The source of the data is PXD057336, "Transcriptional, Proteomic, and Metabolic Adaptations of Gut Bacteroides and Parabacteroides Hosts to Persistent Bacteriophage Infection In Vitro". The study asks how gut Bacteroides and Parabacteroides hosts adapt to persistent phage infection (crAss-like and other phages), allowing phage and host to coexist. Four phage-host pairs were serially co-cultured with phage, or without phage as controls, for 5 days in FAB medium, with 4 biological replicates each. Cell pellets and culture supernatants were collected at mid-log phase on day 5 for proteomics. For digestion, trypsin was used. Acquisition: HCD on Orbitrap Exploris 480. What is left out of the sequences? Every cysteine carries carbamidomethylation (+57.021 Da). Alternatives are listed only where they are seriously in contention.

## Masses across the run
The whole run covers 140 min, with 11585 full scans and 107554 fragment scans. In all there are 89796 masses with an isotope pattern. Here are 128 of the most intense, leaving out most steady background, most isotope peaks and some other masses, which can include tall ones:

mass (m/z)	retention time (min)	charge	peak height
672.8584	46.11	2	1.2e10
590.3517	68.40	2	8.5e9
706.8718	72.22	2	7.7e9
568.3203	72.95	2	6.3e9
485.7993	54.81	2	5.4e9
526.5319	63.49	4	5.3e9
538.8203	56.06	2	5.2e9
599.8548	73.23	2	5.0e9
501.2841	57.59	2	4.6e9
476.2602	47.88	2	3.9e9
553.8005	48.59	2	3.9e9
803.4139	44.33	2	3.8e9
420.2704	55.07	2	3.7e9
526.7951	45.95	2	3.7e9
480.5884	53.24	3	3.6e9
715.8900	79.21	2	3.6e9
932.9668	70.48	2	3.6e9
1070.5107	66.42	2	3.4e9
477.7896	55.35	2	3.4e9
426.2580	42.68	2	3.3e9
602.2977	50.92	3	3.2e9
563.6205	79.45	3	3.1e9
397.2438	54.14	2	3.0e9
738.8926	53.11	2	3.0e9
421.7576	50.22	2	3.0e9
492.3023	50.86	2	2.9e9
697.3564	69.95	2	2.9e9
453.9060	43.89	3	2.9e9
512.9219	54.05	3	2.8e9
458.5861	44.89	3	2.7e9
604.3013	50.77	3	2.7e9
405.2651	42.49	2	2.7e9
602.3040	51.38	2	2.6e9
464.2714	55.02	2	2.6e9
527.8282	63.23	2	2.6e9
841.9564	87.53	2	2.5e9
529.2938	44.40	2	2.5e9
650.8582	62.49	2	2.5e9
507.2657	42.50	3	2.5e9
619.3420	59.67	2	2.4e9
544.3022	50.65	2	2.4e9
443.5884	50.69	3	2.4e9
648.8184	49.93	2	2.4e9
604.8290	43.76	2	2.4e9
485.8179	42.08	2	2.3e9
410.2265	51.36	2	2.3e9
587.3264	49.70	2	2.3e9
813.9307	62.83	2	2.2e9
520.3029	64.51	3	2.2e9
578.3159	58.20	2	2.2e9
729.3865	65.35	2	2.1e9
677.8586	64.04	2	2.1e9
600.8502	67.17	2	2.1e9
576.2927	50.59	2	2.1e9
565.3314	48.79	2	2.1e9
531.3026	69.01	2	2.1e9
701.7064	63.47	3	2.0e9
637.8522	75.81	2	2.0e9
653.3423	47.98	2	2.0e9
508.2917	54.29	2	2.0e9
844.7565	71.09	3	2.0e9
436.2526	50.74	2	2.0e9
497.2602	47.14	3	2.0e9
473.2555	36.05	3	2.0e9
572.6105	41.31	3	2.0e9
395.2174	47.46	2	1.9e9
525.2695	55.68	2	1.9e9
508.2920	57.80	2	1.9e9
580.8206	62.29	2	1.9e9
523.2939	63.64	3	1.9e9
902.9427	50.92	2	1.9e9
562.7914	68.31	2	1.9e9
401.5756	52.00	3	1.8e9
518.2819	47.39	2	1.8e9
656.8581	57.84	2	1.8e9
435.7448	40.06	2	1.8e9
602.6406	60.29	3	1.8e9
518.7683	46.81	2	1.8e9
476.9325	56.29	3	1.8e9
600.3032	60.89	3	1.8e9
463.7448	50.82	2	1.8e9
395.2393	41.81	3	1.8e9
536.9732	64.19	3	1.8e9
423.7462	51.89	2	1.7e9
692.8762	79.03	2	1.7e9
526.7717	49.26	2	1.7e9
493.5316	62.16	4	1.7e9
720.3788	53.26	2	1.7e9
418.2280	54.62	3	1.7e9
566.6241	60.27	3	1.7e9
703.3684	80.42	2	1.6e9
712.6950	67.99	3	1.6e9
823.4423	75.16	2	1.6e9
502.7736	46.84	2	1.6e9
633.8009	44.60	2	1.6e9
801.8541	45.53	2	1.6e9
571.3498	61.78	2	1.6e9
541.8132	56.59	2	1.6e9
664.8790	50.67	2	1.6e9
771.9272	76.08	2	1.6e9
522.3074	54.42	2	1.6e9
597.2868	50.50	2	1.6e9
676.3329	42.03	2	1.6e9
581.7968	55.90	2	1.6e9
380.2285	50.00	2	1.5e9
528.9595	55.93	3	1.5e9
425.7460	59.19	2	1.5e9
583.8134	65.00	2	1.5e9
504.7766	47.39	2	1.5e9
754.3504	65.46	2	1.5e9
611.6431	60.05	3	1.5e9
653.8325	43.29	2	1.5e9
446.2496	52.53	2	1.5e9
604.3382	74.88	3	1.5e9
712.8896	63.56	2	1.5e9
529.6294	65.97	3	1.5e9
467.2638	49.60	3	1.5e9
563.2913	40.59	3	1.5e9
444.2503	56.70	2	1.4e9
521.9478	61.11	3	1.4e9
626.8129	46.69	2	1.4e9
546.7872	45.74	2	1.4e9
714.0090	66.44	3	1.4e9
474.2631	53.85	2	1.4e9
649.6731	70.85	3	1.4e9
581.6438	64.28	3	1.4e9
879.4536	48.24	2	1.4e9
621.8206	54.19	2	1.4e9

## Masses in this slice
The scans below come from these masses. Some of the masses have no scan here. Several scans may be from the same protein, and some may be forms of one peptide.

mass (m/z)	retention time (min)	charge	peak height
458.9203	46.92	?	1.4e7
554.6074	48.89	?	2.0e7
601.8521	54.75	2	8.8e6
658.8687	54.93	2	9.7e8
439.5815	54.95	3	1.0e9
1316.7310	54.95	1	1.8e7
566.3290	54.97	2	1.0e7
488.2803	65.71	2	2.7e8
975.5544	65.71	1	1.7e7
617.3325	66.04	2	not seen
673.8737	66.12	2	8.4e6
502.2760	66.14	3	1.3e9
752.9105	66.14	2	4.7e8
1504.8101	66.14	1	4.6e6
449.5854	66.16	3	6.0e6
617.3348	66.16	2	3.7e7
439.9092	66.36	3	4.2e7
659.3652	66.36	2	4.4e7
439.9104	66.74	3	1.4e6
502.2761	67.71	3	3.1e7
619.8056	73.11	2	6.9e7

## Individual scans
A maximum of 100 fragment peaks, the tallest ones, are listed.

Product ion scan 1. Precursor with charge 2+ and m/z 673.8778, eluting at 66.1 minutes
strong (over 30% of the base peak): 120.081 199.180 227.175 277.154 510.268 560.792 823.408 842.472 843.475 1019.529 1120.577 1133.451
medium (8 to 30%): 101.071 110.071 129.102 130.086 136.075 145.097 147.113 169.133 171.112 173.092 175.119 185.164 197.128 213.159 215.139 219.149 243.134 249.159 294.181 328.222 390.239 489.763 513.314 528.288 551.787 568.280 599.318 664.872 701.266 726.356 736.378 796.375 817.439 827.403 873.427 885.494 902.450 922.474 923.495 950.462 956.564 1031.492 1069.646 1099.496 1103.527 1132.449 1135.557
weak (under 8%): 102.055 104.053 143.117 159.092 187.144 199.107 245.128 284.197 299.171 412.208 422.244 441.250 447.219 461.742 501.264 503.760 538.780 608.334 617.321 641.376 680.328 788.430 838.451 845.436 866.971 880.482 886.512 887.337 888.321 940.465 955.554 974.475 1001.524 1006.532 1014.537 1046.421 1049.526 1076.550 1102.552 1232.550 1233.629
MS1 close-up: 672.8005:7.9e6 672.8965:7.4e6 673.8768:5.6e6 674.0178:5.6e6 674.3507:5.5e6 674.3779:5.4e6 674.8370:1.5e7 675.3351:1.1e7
Interpretation: IITPVSHSAFFK [very high, 99%]
Source protein: OmpA family protein (DWX27_07550, A0A3E4KW00, Bacteroides intestinalis)
Annotation: y1 = 147.11, y2 = 294.18, y3 = 441.25, y5 = 599.32, y6 = 736.38, y7 = 823.41, y7^2 = 412.21, y8 = 922.47, y8^2 = 461.74, y9 = 1019.53, y9^2 = 510.27, y10 = 1120.58, y10^2 = 560.79, b2 = 227.18, b3 = 328.22, y1-H2O = 129.10, y1-NH3 = 130.09, y2-NH3 = 277.15, y9-H2O = 1001.52, y9-H2O^2 = 501.26, y10-H2O^2 = 551.79, y11-H2O^2 = 608.33, a2 = 199.18, precursor-H2O^2 = 664.87, int. PV-CO = 169.13, int. TP-CO = 171.11, int. IT-CO = 187.14, int. PV = 197.13, int. TP = 199.11, int. IT = 215.14, imm(H) = 110.07, imm(F) = 120.08

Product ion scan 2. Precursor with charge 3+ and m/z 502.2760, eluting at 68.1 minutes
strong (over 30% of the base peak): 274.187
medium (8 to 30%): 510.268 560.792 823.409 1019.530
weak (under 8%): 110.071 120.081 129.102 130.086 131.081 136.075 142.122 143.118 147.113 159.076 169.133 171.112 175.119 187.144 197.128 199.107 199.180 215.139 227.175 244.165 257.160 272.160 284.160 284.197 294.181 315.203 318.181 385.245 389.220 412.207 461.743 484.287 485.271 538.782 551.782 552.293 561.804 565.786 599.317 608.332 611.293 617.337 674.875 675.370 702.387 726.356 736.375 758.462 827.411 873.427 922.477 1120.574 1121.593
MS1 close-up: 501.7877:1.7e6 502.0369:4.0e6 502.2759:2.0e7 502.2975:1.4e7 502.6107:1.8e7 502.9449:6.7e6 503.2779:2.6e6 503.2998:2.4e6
Relative to scan 1, this peptide measures about 158.07 Da heavier. Shared peaks include scan 1's y7, y7^2, y8, y8^2, y9, y9^2, y10 and y10^2. Moved by the same mass: that scan's b2 to 385.25 (b4 here).
Interpretation: TGIITPVSHSAFFK [very high, 99%]
Source protein: OmpA family protein (DWX27_07550, A0A3E4KW00, Bacteroides intestinalis)
Annotation: y1 = 147.11, y2 = 294.18, y5 = 599.32, y6 = 736.38, y7 = 823.41, y7^2 = 412.21, y8 = 922.48, y8^2 = 461.74, y9 = 1019.53, y9^2 = 510.27, y10 = 1120.57, y10^2 = 560.79, y11^2 = 617.34, y13^2 = 702.39, b2 = 159.08, b3 = 272.16, b4 = 385.25, y1-H2O = 129.10, y1-NH3 = 130.09, y10-H2O^2 = 551.78, y11-H2O^2 = 608.33, a2 = 131.08, a3 = 244.17, int. GI-CO = 143.12, int. PV-CO = 169.13, int. GI = 171.11, int. IT-CO = 187.14, int. PV = 197.13, int. TP = 199.11, int. II-CO = 199.18, int. IT = 215.14, int. II = 227.18, int. PVS = 284.16, int. GII = 284.20, imm(H) = 110.07, imm(F) = 120.08

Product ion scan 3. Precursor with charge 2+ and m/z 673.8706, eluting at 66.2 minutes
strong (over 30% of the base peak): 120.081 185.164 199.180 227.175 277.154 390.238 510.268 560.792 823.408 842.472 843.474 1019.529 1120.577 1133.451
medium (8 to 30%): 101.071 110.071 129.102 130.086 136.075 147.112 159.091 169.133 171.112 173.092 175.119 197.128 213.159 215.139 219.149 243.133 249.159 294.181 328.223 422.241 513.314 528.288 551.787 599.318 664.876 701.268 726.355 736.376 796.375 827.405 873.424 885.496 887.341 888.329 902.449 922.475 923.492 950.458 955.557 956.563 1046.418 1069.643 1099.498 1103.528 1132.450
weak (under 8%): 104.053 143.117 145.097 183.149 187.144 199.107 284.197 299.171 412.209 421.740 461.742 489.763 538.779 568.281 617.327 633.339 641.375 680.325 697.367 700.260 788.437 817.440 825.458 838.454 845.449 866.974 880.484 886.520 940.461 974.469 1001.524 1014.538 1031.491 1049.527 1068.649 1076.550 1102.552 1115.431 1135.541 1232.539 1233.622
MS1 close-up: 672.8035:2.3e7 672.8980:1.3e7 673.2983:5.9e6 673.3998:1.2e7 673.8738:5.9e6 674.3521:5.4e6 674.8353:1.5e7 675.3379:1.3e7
Same precursor as scan 1 and at about the same time. The peaks in common include that scan's y7, y7^2, y8, y8^2, y9, y9^2, y10 and y10^2.
Interpretation: IITPVSHSAFFK [high, 90%]
Source protein: OmpA family protein (DWX27_07550, A0A3E4KW00, Bacteroides intestinalis)
Annotation: y1 = 147.11, y2 = 294.18, y5 = 599.32, y6 = 736.38, y7 = 823.41, y7^2 = 412.21, y8 = 922.48, y8^2 = 461.74, y9 = 1019.53, y9^2 = 510.27, y10 = 1120.58, y10^2 = 560.79, b2 = 227.18, b3 = 328.22, y1-H2O = 129.10, y1-NH3 = 130.09, y2-NH3 = 277.15, y9-H2O = 1001.52, y10-H2O^2 = 551.79, a2 = 199.18, precursor-H2O^2 = 664.88, int. PV-CO = 169.13, int. TP-CO = 171.11, int. IT-CO = 187.14, int. PV = 197.13, int. TP = 199.11, int. IT = 215.14, imm(H) = 110.07, imm(F) = 120.08

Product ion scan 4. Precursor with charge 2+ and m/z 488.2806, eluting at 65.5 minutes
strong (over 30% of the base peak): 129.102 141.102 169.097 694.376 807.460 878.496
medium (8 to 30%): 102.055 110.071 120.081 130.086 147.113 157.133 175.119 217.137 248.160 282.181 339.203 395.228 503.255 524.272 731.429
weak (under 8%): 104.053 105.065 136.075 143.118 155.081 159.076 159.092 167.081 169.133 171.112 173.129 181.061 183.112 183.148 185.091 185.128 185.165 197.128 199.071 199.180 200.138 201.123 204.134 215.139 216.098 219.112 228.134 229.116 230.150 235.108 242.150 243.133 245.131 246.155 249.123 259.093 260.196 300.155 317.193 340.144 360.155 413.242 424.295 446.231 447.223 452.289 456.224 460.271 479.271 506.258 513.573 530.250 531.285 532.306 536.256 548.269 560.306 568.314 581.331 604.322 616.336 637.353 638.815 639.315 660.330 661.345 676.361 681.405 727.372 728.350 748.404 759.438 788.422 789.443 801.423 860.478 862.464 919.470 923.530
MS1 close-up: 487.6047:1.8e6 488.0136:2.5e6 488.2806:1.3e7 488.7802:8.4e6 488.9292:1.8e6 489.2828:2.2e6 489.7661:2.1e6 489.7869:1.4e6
Interpretation: PALGIEFTK [very high, 99%]
Source protein: OmpA family protein (DWX27_07550, A0A3E4KW00, Bacteroides intestinalis)
Annotation: y1 = 147.11, y2 = 248.16, y3 = 395.23, y4 = 524.27, y5 = 637.35, y6 = 694.38, y7 = 807.46, y8 = 878.50, b2 = 169.10, b3 = 282.18, b4 = 339.20, b5 = 452.29, b6 = 581.33, y1-H2O = 129.10, y1-NH3 = 130.09, y2-H2O = 230.15, y4-H2O = 506.26, y6-H2O = 676.36, y7-H2O = 789.44, a2 = 141.10, a5 = 424.30, precursor-H2O^2 = 479.27, int. LG-CO = 143.12, int. AL-CO = 157.13, int. LG = 171.11, int. AL = 185.13, int. IE-CO = 215.14, int. ALG = 242.15, int. IE = 243.13, int. FT = 249.12, int. GIE = 300.16, int. LGIE = 413.24, int. GIEF = 447.22, imm(E) = 102.06, imm(F) = 120.08

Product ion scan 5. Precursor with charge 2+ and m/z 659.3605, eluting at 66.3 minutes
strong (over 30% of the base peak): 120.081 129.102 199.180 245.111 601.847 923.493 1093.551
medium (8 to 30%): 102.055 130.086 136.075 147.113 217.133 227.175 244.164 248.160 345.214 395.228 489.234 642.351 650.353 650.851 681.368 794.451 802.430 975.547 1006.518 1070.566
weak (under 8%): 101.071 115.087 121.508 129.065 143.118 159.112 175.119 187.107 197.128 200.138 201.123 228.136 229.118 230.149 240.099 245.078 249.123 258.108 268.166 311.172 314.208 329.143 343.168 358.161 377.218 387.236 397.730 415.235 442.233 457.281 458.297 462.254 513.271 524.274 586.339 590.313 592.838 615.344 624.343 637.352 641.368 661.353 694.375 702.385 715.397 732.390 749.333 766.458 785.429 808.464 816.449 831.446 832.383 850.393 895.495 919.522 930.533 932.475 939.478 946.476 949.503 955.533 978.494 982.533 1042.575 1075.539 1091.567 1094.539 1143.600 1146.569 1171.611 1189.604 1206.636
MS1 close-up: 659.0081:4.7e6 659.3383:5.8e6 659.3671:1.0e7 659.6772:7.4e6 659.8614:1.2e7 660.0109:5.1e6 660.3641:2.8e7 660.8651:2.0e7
Against scan 4, this peptide measures about 342.16 Da heavier. The peaks in common include scan 4's y1, y2, y3, y4, y5 and y6. Shifted by that mass: that scan's b3 to 624.34 (b6 here), b4 to 681.37 (b7 here), b5 to 794.45 (b8 here), b6 to 923.49 (b9 here).
Interpretation: N[+0.9840]ARPALGIEFTK [very high, 99%]
Source protein: OmpA family protein (DWX27_07550, A0A3E4KW00, Bacteroides intestinalis)
Annotation: y1 = 147.11, y2 = 248.16, y3 = 395.23, y4 = 524.27, y5 = 637.35, y6 = 694.38, y9 = 975.55, y11^2 = 601.85, b3 = 343.17, b6 = 624.34, b7 = 681.37, b8 = 794.45, b8^2 = 397.73, b9 = 923.49, b9^2 = 462.25, b10 = 1070.57, b11 = 1171.61, y1-H2O = 129.10, y1-NH3 = 130.09, y2-H2O = 230.15, y3-H2O = 377.22, y11-H2O^2 = 592.84, a8 = 766.46, a9 = 895.50, precursor-H2O^2 = 650.35, precursor-NH3^2 = 650.85, imm(E) = 102.06, imm(F) = 120.08

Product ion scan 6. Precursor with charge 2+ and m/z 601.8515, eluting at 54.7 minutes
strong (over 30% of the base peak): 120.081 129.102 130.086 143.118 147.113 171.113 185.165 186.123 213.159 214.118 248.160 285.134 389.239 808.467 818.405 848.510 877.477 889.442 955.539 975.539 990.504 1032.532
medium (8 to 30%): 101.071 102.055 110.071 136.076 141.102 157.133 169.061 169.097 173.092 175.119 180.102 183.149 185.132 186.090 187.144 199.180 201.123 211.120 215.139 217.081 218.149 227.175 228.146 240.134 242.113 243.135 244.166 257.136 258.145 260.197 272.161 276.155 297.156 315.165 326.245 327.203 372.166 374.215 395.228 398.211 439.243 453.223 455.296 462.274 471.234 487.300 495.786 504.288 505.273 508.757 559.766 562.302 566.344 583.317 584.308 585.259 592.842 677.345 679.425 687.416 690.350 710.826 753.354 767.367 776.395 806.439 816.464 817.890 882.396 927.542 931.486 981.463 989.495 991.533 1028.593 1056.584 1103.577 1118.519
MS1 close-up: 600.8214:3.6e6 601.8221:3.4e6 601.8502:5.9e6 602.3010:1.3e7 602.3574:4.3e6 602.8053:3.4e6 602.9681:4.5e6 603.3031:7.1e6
Compared with scan 4, the neutral mass is about 227.14 Da heavier. The peaks in common include scan 4's y1, y2 and y3. Shifted by that mass: scan 4's b4 to 566.34 (b6 here), b5 to 679.43 (b7 here), b6 to 808.47 (b8 here).
Interpretation: ARPALGIEFTK [very high, 99%]
Source protein: OmpA family protein (DWX27_07550, A0A3E4KW00, Bacteroides intestinalis)
Annotation: y1 = 147.11, y2 = 248.16, y3 = 395.23, y9 = 975.54, b2 = 228.15, b6 = 566.34, b7 = 679.43, b8 = 808.47, b9 = 955.54, b10 = 1056.58, y1-H2O = 129.10, y1-NH3 = 130.09, y6-NH3 = 677.35, b2-NH3 = 211.12, a9 = 927.54, a10 = 1028.59, precursor-H2O^2 = 592.84, imm(E) = 102.06, imm(F) = 120.08

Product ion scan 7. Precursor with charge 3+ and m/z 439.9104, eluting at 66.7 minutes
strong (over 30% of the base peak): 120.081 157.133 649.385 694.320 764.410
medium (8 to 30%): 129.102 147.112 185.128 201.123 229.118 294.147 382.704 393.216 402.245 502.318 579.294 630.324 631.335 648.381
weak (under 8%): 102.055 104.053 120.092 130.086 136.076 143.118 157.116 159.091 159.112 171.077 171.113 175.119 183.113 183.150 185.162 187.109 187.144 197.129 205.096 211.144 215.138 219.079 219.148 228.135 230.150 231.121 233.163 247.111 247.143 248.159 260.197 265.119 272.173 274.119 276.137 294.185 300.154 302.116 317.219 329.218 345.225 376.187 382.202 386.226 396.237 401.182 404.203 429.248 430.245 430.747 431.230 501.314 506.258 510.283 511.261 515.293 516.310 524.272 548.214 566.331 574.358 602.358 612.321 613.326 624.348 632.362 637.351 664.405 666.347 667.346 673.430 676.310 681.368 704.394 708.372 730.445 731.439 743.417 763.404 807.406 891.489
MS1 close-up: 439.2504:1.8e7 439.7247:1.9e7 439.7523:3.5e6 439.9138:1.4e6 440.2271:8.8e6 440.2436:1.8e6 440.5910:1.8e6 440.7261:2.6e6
The same neutral mass as scan 5, in a different charge state and at about the same time. Shared peaks include that scan's b6, b7, y1, y2, y4 and y5.
Interpretation: N[+0.9840]ARPALGIEFTK [high, 85%]
Source protein: OmpA family protein (DWX27_07550, A0A3E4KW00, Bacteroides intestinalis)
Annotation: y1 = 147.11, y2 = 248.16, y4 = 524.27, y5 = 637.35, y10^2 = 566.33, b5 = 511.26, b6 = 624.35, b7 = 681.37, y1-H2O = 129.10, y1-NH3 = 130.09, y2-H2O = 230.15, y4-H2O = 506.26, y8-H2O^2 = 430.75, imm(E) = 102.06, imm(F) = 120.08

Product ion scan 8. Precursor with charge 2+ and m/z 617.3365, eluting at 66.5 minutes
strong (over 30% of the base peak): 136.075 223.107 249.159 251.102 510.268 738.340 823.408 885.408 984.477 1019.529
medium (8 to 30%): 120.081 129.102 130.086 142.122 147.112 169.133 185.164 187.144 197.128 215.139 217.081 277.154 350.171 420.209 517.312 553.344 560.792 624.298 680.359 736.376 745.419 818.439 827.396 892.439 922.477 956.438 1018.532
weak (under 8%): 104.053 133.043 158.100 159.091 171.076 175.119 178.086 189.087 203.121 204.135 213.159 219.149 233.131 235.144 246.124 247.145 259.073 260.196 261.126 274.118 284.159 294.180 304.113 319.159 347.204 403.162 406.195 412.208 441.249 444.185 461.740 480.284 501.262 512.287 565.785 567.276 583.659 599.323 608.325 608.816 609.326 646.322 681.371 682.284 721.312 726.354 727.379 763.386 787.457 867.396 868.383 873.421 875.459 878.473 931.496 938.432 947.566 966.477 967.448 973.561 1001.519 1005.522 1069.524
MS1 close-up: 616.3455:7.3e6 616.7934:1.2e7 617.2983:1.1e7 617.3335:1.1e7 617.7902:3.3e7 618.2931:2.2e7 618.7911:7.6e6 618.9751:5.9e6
Against scan 3, this peptide measures about 113.07 Da lighter. Recurring here: scan 3's y6, y7, y7^2, y8, y8^2, y9, y9^2 and y10^2.
Interpretation: ITPVSHSAFFK [very high, 99%]
Source protein: OmpA family protein (DWX27_07550, A0A3E4KW00, Bacteroides intestinalis)
Annotation: y1 = 147.11, y2 = 294.18, y3 = 441.25, y4 = 512.29, y5 = 599.32, y6 = 736.38, y7 = 823.41, y7^2 = 412.21, y8 = 922.48, y8^2 = 461.74, y9 = 1019.53, y9^2 = 510.27, y10^2 = 560.79, b2 = 215.14, y1-H2O = 129.10, y1-NH3 = 130.09, y2-NH3 = 277.15, y9-H2O = 1001.52, y9-H2O^2 = 501.26, b2-H2O = 197.13, b5-H2O = 480.28, a2 = 187.14, precursor-H2O^2 = 608.33, precursor-NH3^2 = 608.82, int. PVS = 284.16, imm(F) = 120.08

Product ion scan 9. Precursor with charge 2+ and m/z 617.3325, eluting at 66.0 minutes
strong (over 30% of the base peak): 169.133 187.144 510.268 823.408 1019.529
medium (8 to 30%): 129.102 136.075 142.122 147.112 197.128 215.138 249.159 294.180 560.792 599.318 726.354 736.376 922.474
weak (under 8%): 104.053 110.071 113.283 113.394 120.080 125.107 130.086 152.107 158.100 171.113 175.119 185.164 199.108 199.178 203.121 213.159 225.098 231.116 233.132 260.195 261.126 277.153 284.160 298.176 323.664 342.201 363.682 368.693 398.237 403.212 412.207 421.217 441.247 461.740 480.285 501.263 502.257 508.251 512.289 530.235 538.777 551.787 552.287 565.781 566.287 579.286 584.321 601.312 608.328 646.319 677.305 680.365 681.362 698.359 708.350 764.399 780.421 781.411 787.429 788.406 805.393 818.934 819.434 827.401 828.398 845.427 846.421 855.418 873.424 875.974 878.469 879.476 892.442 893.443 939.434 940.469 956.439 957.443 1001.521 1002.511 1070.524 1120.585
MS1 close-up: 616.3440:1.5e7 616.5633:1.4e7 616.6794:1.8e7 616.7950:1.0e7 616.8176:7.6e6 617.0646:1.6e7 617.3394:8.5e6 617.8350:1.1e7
The same precursor as scan 8 and at about the same time. Shared peaks include scan 8's y6, y7, y7^2, y8, y8^2, y9, y9^2 and y10^2.
Interpretation: ITPVSHSAFFK [very high, 99%]
Source protein: OmpA family protein (DWX27_07550, A0A3E4KW00, Bacteroides intestinalis)
Annotation: y1 = 147.11, y2 = 294.18, y3 = 441.25, y4 = 512.29, y5 = 599.32, y6 = 736.38, y6^2 = 368.69, y7 = 823.41, y7^2 = 412.21, y8 = 922.47, y8^2 = 461.74, y9 = 1019.53, y9^2 = 510.27, y10 = 1120.59, y10^2 = 560.79, b2 = 215.14, y1-H2O = 129.10, y1-NH3 = 130.09, y2-NH3 = 277.15, y7-H2O = 805.39, y9-H2O = 1001.52, y9-NH3 = 1002.51, y9-H2O^2 = 501.26, y10-H2O^2 = 551.79, b2-H2O = 197.13, b5-H2O = 480.29, a2 = 187.14, precursor-H2O^2 = 608.33, int. TP-CO = 171.11, int. TP = 199.11, int. SH = 225.10, int. PVS = 284.16, int. TPV = 298.18, int. PVSH = 421.22, int. PVSHS = 508.25, int. PVSHSA = 579.29, imm(H) = 110.07, imm(F) = 120.08, y10-H2O^2 iso1 = 552.29

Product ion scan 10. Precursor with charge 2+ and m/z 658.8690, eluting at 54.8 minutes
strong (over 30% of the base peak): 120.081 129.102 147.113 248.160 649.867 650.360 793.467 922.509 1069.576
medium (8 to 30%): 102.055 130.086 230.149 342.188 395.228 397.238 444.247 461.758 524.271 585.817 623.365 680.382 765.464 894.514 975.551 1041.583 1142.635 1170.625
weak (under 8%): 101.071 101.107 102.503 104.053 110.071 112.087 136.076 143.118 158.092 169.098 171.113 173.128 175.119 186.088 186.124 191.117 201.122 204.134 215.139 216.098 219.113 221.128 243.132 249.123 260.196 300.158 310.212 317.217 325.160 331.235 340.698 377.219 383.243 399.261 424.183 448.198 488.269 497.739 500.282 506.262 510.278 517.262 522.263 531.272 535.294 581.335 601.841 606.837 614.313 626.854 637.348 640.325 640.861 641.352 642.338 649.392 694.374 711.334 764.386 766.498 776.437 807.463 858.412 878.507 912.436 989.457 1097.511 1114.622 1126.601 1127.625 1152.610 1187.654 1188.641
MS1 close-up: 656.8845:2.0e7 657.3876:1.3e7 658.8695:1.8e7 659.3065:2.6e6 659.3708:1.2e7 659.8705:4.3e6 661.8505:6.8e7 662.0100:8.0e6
Compared with scan 5, the neutral mass is about 0.98 Da lighter. Shared peaks include that scan's y1, y2, y3, y4, y6, y9 and y11^2. Moved by the same mass, divided by the ion's charge: scan 5's b3 to 342.19, b6 to 623.37, b7 to 680.38, b8 to 793.47, b8^2 to 397.24.
Interpretation: NARPALGIEFTK [very high, 99%]
Source protein: OmpA family protein (DWX27_07550, A0A3E4KW00, Bacteroides intestinalis)
Annotation: y1 = 147.11, y2 = 248.16, y3 = 395.23, y4 = 524.27, y6 = 694.37, y7 = 807.46, y9 = 975.55, y11^2 = 601.84, b2 = 186.09, b3 = 342.19, b5 = 510.28, b6 = 623.37, b7 = 680.38, b7^2 = 340.70, b8 = 793.47, b8^2 = 397.24, b9 = 922.51, b9^2 = 461.76, b10 = 1069.58, b10^2 = 535.29, b11 = 1170.63, b11^2 = 585.82, y1-H2O = 129.10, y1-NH3 = 130.09, y2-H2O = 230.15, y3-H2O = 377.22, y4-H2O = 506.26, y10-NH3 = 1114.62, b3-NH3 = 325.16, b8-NH3 = 776.44, b11-H2O = 1152.61, a2 = 158.09, a9 = 894.51, a10 = 1041.58, a11 = 1142.64, precursor-H2O^2 = 649.87, precursor-NH3^2 = 650.36, int. LG-CO = 143.12, int. PA = 169.10, int. LG = 171.11, int. IE-CO = 215.14, int. FT-CO = 221.13, int. IE = 243.13, int. FT = 249.12, imm(K) = 101.11, imm(E) = 102.06, imm(R-NH3) = 112.09, imm(F) = 120.08

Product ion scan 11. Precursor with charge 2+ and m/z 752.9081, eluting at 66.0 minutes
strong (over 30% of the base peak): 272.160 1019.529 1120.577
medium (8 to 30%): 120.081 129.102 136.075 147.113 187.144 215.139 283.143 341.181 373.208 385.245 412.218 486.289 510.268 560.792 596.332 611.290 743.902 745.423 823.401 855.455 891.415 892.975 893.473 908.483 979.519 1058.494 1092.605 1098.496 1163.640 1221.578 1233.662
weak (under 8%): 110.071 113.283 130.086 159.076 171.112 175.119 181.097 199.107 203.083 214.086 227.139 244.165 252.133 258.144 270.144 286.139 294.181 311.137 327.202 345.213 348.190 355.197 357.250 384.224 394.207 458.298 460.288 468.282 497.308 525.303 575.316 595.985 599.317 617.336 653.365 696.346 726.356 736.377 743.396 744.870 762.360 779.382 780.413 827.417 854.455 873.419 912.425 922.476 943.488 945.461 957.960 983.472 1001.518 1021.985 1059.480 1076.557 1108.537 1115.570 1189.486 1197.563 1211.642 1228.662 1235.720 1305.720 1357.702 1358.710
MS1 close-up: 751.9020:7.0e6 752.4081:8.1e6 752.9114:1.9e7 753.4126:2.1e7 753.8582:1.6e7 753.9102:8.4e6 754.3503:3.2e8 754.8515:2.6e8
The same neutral mass as scan 2, in a different charge state, but 2 min earlier. The peaks in common include that scan's y6, y7, y8, y9, y9^2, y10, y10^2 and y11^2.
Interpretation: TGIITPVSHSAFFK [very high, 99%]
Source protein: OmpA family protein (DWX27_07550, A0A3E4KW00, Bacteroides intestinalis)
Annotation: y1 = 147.11, y2 = 294.18, y5 = 599.32, y6 = 736.38, y7 = 823.40, y8 = 922.48, y9 = 1019.53, y9^2 = 510.27, y10 = 1120.58, y10^2 = 560.79, y11 = 1233.66, y11^2 = 617.34, b2 = 159.08, b3 = 272.16, b4 = 385.25, b5 = 486.29, b12 = 1211.64, b13 = 1358.71, y1-H2O = 129.10, y1-NH3 = 130.09, y9-H2O = 1001.52, b5-H2O = 468.28, a3 = 244.17, a4 = 357.25, a5 = 458.30, precursor-H2O^2 = 743.90, int. GI = 171.11, int. TP-H2O = 181.10, int. IT-CO = 187.14, int. TP = 199.11, int. IT = 215.14, imm(H) = 110.07, imm(F) = 120.08

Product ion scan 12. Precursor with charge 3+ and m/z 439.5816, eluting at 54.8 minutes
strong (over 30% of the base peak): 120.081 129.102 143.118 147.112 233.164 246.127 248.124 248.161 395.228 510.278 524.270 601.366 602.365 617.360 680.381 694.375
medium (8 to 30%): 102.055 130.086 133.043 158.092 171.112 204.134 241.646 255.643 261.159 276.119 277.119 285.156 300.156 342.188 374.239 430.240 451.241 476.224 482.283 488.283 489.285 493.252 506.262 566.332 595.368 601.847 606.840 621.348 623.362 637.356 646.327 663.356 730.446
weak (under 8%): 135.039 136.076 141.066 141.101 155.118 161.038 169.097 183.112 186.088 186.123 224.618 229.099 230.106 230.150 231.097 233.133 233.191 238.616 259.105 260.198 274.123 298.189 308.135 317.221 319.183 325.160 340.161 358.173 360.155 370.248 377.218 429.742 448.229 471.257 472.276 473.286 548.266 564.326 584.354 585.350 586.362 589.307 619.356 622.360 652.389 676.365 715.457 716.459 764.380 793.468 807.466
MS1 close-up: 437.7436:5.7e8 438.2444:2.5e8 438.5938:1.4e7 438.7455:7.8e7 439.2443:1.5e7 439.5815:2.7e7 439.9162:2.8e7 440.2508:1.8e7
Same neutral mass as scan 10, in a different charge state and at about the same time. Shared peaks include that scan's b8, y1, y2, y3, y4, y6, y7 and y11^2.
Interpretation: NARPALGIEFTK [very high, 99%]
Source protein: OmpA family protein (DWX27_07550, A0A3E4KW00, Bacteroides intestinalis)
Annotation: y1 = 147.11, y2 = 248.16, y3 = 395.23, y4 = 524.27, y5 = 637.36, y5^2 = 319.18, y6 = 694.38, y7 = 807.47, y9^2 = 488.28, y10^2 = 566.33, y11^2 = 601.85, b2 = 186.09, b3 = 342.19, b5 = 510.28, b5^2 = 255.64, b6 = 623.36, b7 = 680.38, b8 = 793.47, y1-H2O = 129.10, y1-NH3 = 130.09, y2-H2O = 230.15, y3-H2O = 377.22, y4-H2O = 506.26, y6-H2O = 676.37, b3-NH3 = 325.16, b5-NH3 = 493.25, b7-NH3 = 663.36, a2 = 158.09, a5 = 482.28, a6 = 595.37, a7 = 652.39, int. PA-CO = 141.10, int. LG-CO = 143.12, int. PA = 169.10, int. LG = 171.11, int. EF-H2O = 259.11, int. EF = 277.12, int. GIE = 300.16, imm(E) = 102.06, imm(F) = 120.08

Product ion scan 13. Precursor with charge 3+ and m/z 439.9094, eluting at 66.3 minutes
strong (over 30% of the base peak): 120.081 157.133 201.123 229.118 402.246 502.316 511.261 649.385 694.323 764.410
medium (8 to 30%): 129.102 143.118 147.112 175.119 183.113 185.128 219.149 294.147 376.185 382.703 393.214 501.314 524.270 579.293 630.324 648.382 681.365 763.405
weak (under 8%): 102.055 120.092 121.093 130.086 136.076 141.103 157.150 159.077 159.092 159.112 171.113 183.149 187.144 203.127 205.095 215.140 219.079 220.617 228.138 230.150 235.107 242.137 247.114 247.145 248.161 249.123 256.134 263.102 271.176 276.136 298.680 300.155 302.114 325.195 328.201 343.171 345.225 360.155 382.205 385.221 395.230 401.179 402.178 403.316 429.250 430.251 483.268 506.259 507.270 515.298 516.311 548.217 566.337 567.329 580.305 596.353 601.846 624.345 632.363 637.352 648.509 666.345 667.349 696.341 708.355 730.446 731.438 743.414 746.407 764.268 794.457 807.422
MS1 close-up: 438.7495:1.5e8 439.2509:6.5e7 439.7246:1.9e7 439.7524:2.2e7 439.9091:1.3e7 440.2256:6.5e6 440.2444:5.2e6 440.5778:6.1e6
The same neutral mass as scan 5, in a different charge state and at about the same time. The peaks in common include scan 5's b7, b8, y1, y2, y3, y4, y5 and y11^2.
Interpretation: N[+0.9840]ARPALGIEFTK [very high, 99%]
Source protein: OmpA family protein (DWX27_07550, A0A3E4KW00, Bacteroides intestinalis)
Annotation: y1 = 147.11, y2 = 248.16, y3 = 395.23, y4 = 524.27, y5 = 637.35, y10^2 = 566.34, y11^2 = 601.85, b3 = 343.17, b4^2 = 220.62, b5 = 511.26, b5^2 = 256.13, b6 = 624.35, b7 = 681.37, b8 = 794.46, y1-H2O = 129.10, y1-NH3 = 130.09, y2-H2O = 230.15, y4-H2O = 506.26, a2 = 159.08, a5 = 483.27, a6 = 596.35, int. GIE = 300.16, int. ARP = 325.20, imm(E) = 102.06, imm(F) = 120.08

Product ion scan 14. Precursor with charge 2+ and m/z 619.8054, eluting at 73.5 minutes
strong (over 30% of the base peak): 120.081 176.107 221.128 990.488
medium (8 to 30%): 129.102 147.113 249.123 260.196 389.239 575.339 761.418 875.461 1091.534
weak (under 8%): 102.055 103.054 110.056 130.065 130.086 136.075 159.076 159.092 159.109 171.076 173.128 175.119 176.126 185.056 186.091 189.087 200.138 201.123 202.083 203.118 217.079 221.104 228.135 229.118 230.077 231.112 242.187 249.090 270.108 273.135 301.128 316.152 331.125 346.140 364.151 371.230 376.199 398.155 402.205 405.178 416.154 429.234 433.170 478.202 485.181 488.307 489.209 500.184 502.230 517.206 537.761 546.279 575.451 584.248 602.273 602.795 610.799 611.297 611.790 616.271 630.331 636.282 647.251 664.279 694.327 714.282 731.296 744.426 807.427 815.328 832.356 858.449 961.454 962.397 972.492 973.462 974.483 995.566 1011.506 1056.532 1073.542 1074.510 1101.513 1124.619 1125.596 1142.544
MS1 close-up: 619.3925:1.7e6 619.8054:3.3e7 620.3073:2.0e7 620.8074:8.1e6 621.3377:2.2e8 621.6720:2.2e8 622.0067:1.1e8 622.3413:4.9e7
Interpretation: FTDNWSVELK [very high, 99%]
Source protein: OmpA family protein (DWX27_07550, A0A3E4KW00, Bacteroides intestinalis)
Annotation: y1 = 147.11, y2 = 260.20, y3 = 389.24, y4 = 488.31, y5 = 575.34, y6 = 761.42, y7 = 875.46, y8 = 990.49, y9 = 1091.53, b2 = 249.12, b3 = 364.15, b5 = 664.28, y1-H2O = 129.10, y1-NH3 = 130.09, y2-H2O = 242.19, y3-H2O = 371.23, y8-NH3 = 973.46, y9-NH3^2 = 537.76, b2-H2O = 231.11, b3-H2O = 346.14, b5-NH3 = 647.25, b7-H2O = 832.36, a2 = 221.13, precursor-H2O^2 = 610.80, precursor-NH3^2 = 611.30, int. VE-CO = 201.12, int. DN-CO = 202.08, int. VE = 229.12, int. DN = 230.08, int. NW-CO = 273.14, int. NW = 301.13, int. SVE = 316.15, int. TDN = 331.13, int. DNW = 416.15, int. SVEL = 429.23, int. WSVE = 502.23, int. TDNW = 517.21, imm(E) = 102.06, imm(F) = 120.08, imm(W) = 159.09

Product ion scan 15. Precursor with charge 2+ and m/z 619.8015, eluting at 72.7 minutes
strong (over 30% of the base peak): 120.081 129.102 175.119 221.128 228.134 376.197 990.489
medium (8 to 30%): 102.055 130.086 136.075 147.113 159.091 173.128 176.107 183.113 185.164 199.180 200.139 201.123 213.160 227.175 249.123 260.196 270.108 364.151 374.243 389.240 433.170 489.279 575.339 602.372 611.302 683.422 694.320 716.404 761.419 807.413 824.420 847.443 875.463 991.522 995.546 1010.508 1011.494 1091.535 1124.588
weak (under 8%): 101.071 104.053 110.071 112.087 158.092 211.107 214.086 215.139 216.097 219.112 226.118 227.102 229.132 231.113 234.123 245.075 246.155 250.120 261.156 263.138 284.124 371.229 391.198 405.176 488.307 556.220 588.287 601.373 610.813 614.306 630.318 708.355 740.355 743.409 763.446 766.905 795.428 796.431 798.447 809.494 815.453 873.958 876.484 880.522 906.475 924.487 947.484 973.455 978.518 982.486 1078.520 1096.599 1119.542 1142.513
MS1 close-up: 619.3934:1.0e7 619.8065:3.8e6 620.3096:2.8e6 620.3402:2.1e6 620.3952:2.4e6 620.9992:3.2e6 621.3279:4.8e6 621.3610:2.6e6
Same precursor as scan 14. The peaks in common include that scan's y2, y3, y4, y5, y6, y7, y8 and y9.
Interpretation: FTDNWSVELK [high, 90%]
Source protein: OmpA family protein (DWX27_07550, A0A3E4KW00, Bacteroides intestinalis)
Annotation: y1 = 147.11, y2 = 260.20, y3 = 389.24, y4 = 488.31, y5 = 575.34, y6 = 761.42, y7 = 875.46, y8 = 990.49, y9 = 1091.54, b2 = 249.12, b3 = 364.15, y1-H2O = 129.10, y1-NH3 = 130.09, y3-H2O = 371.23, y6-H2O = 743.41, y8-NH3 = 973.46, b2-H2O = 231.11, a2 = 221.13, imm(E) = 102.06, imm(F) = 120.08, imm(W) = 159.09

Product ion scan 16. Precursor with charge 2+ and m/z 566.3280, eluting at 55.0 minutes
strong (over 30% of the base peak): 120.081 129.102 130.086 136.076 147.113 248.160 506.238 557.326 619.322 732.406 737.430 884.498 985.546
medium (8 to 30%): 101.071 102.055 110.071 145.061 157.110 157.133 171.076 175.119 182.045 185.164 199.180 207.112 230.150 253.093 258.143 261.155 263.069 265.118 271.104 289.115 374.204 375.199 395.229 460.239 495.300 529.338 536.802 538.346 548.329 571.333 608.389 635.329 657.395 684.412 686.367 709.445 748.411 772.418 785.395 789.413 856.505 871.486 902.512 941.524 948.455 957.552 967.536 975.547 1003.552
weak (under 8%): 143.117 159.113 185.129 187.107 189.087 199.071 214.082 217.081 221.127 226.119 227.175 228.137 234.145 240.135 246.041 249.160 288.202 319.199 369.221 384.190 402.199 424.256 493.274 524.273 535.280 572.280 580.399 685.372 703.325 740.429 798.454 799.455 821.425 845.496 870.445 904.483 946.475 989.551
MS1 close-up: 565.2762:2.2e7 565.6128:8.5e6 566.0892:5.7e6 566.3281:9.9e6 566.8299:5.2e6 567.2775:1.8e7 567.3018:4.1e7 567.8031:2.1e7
Compared with scan 6, the neutral mass is about 71.05 Da lighter. Recurring here: scan 6's y1, y2, y3 and y9. Shifted by that mass: scan 6's b6 to 495.30 (b5 here), b7 to 608.39 (b6 here), b8 to 737.43 (b7 here), b9 to 884.50 (b8 here), b10 to 985.55 (b9 here).
Interpretation: RPALGIEFTK [very high, 99%]
Source protein: OmpA family protein (DWX27_07550, A0A3E4KW00, Bacteroides intestinalis)
Annotation: y1 = 147.11, y2 = 248.16, y3 = 395.23, y4 = 524.27, y9 = 975.55, b5 = 495.30, b6 = 608.39, b7 = 737.43, b7^2 = 369.22, b8 = 884.50, b9 = 985.55, b9^2 = 493.27, y1-H2O = 129.10, y1-NH3 = 130.09, y2-H2O = 230.15, b9-H2O = 967.54, a8 = 856.51, a9 = 957.55, precursor-H2O^2 = 557.33, imm(E) = 102.06, imm(F) = 120.08

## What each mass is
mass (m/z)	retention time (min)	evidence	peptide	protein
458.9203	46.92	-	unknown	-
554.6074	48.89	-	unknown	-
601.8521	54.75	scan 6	ARPALGIEFTK	OmpA family protein (A0A3E4KW00)
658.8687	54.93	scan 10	NARPALGIEFTK	OmpA family protein (A0A3E4KW00)
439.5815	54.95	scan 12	NARPALGIEFTK	OmpA family protein (A0A3E4KW00)
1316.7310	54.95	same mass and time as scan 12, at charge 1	NARPALGIEFTK	OmpA family protein (A0A3E4KW00)
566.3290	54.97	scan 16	RPALGIEFTK	OmpA family protein (A0A3E4KW00)
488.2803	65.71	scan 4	PALGIEFTK	OmpA family protein (A0A3E4KW00)
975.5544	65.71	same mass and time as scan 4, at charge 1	PALGIEFTK	OmpA family protein (A0A3E4KW00)
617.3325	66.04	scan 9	ITPVSHSAFFK	OmpA family protein (A0A3E4KW00)
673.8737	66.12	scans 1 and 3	IITPVSHSAFFK	OmpA family protein (A0A3E4KW00)
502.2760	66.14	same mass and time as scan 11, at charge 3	TGIITPVSHSAFFK	OmpA family protein (A0A3E4KW00)
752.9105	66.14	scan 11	TGIITPVSHSAFFK	OmpA family protein (A0A3E4KW00)
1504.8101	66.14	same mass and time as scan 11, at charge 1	TGIITPVSHSAFFK	OmpA family protein (A0A3E4KW00)
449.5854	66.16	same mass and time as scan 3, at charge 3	IITPVSHSAFFK	OmpA family protein (A0A3E4KW00)
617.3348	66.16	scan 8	ITPVSHSAFFK	OmpA family protein (A0A3E4KW00)
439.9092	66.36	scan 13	N[+0.9840]ARPALGIEFTK	OmpA family protein (A0A3E4KW00)
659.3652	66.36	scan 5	N[+0.9840]ARPALGIEFTK	OmpA family protein (A0A3E4KW00)
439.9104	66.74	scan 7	N[+0.9840]ARPALGIEFTK	OmpA family protein (A0A3E4KW00)
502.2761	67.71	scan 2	TGIITPVSHSAFFK	OmpA family protein (A0A3E4KW00)
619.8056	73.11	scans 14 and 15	FTDNWSVELK	OmpA family protein (A0A3E4KW00)

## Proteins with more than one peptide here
- Scans 1, 2, 3, 4, 5, 6, 7, 8, 9, 10, 11, 12, 13, 14, 15 and 16: 8 peptides of OmpA family protein (DWX27_07550, A0A3E4KW00, Bacteroides intestinalis). These scans cover residues 28-63 of its 376 residues.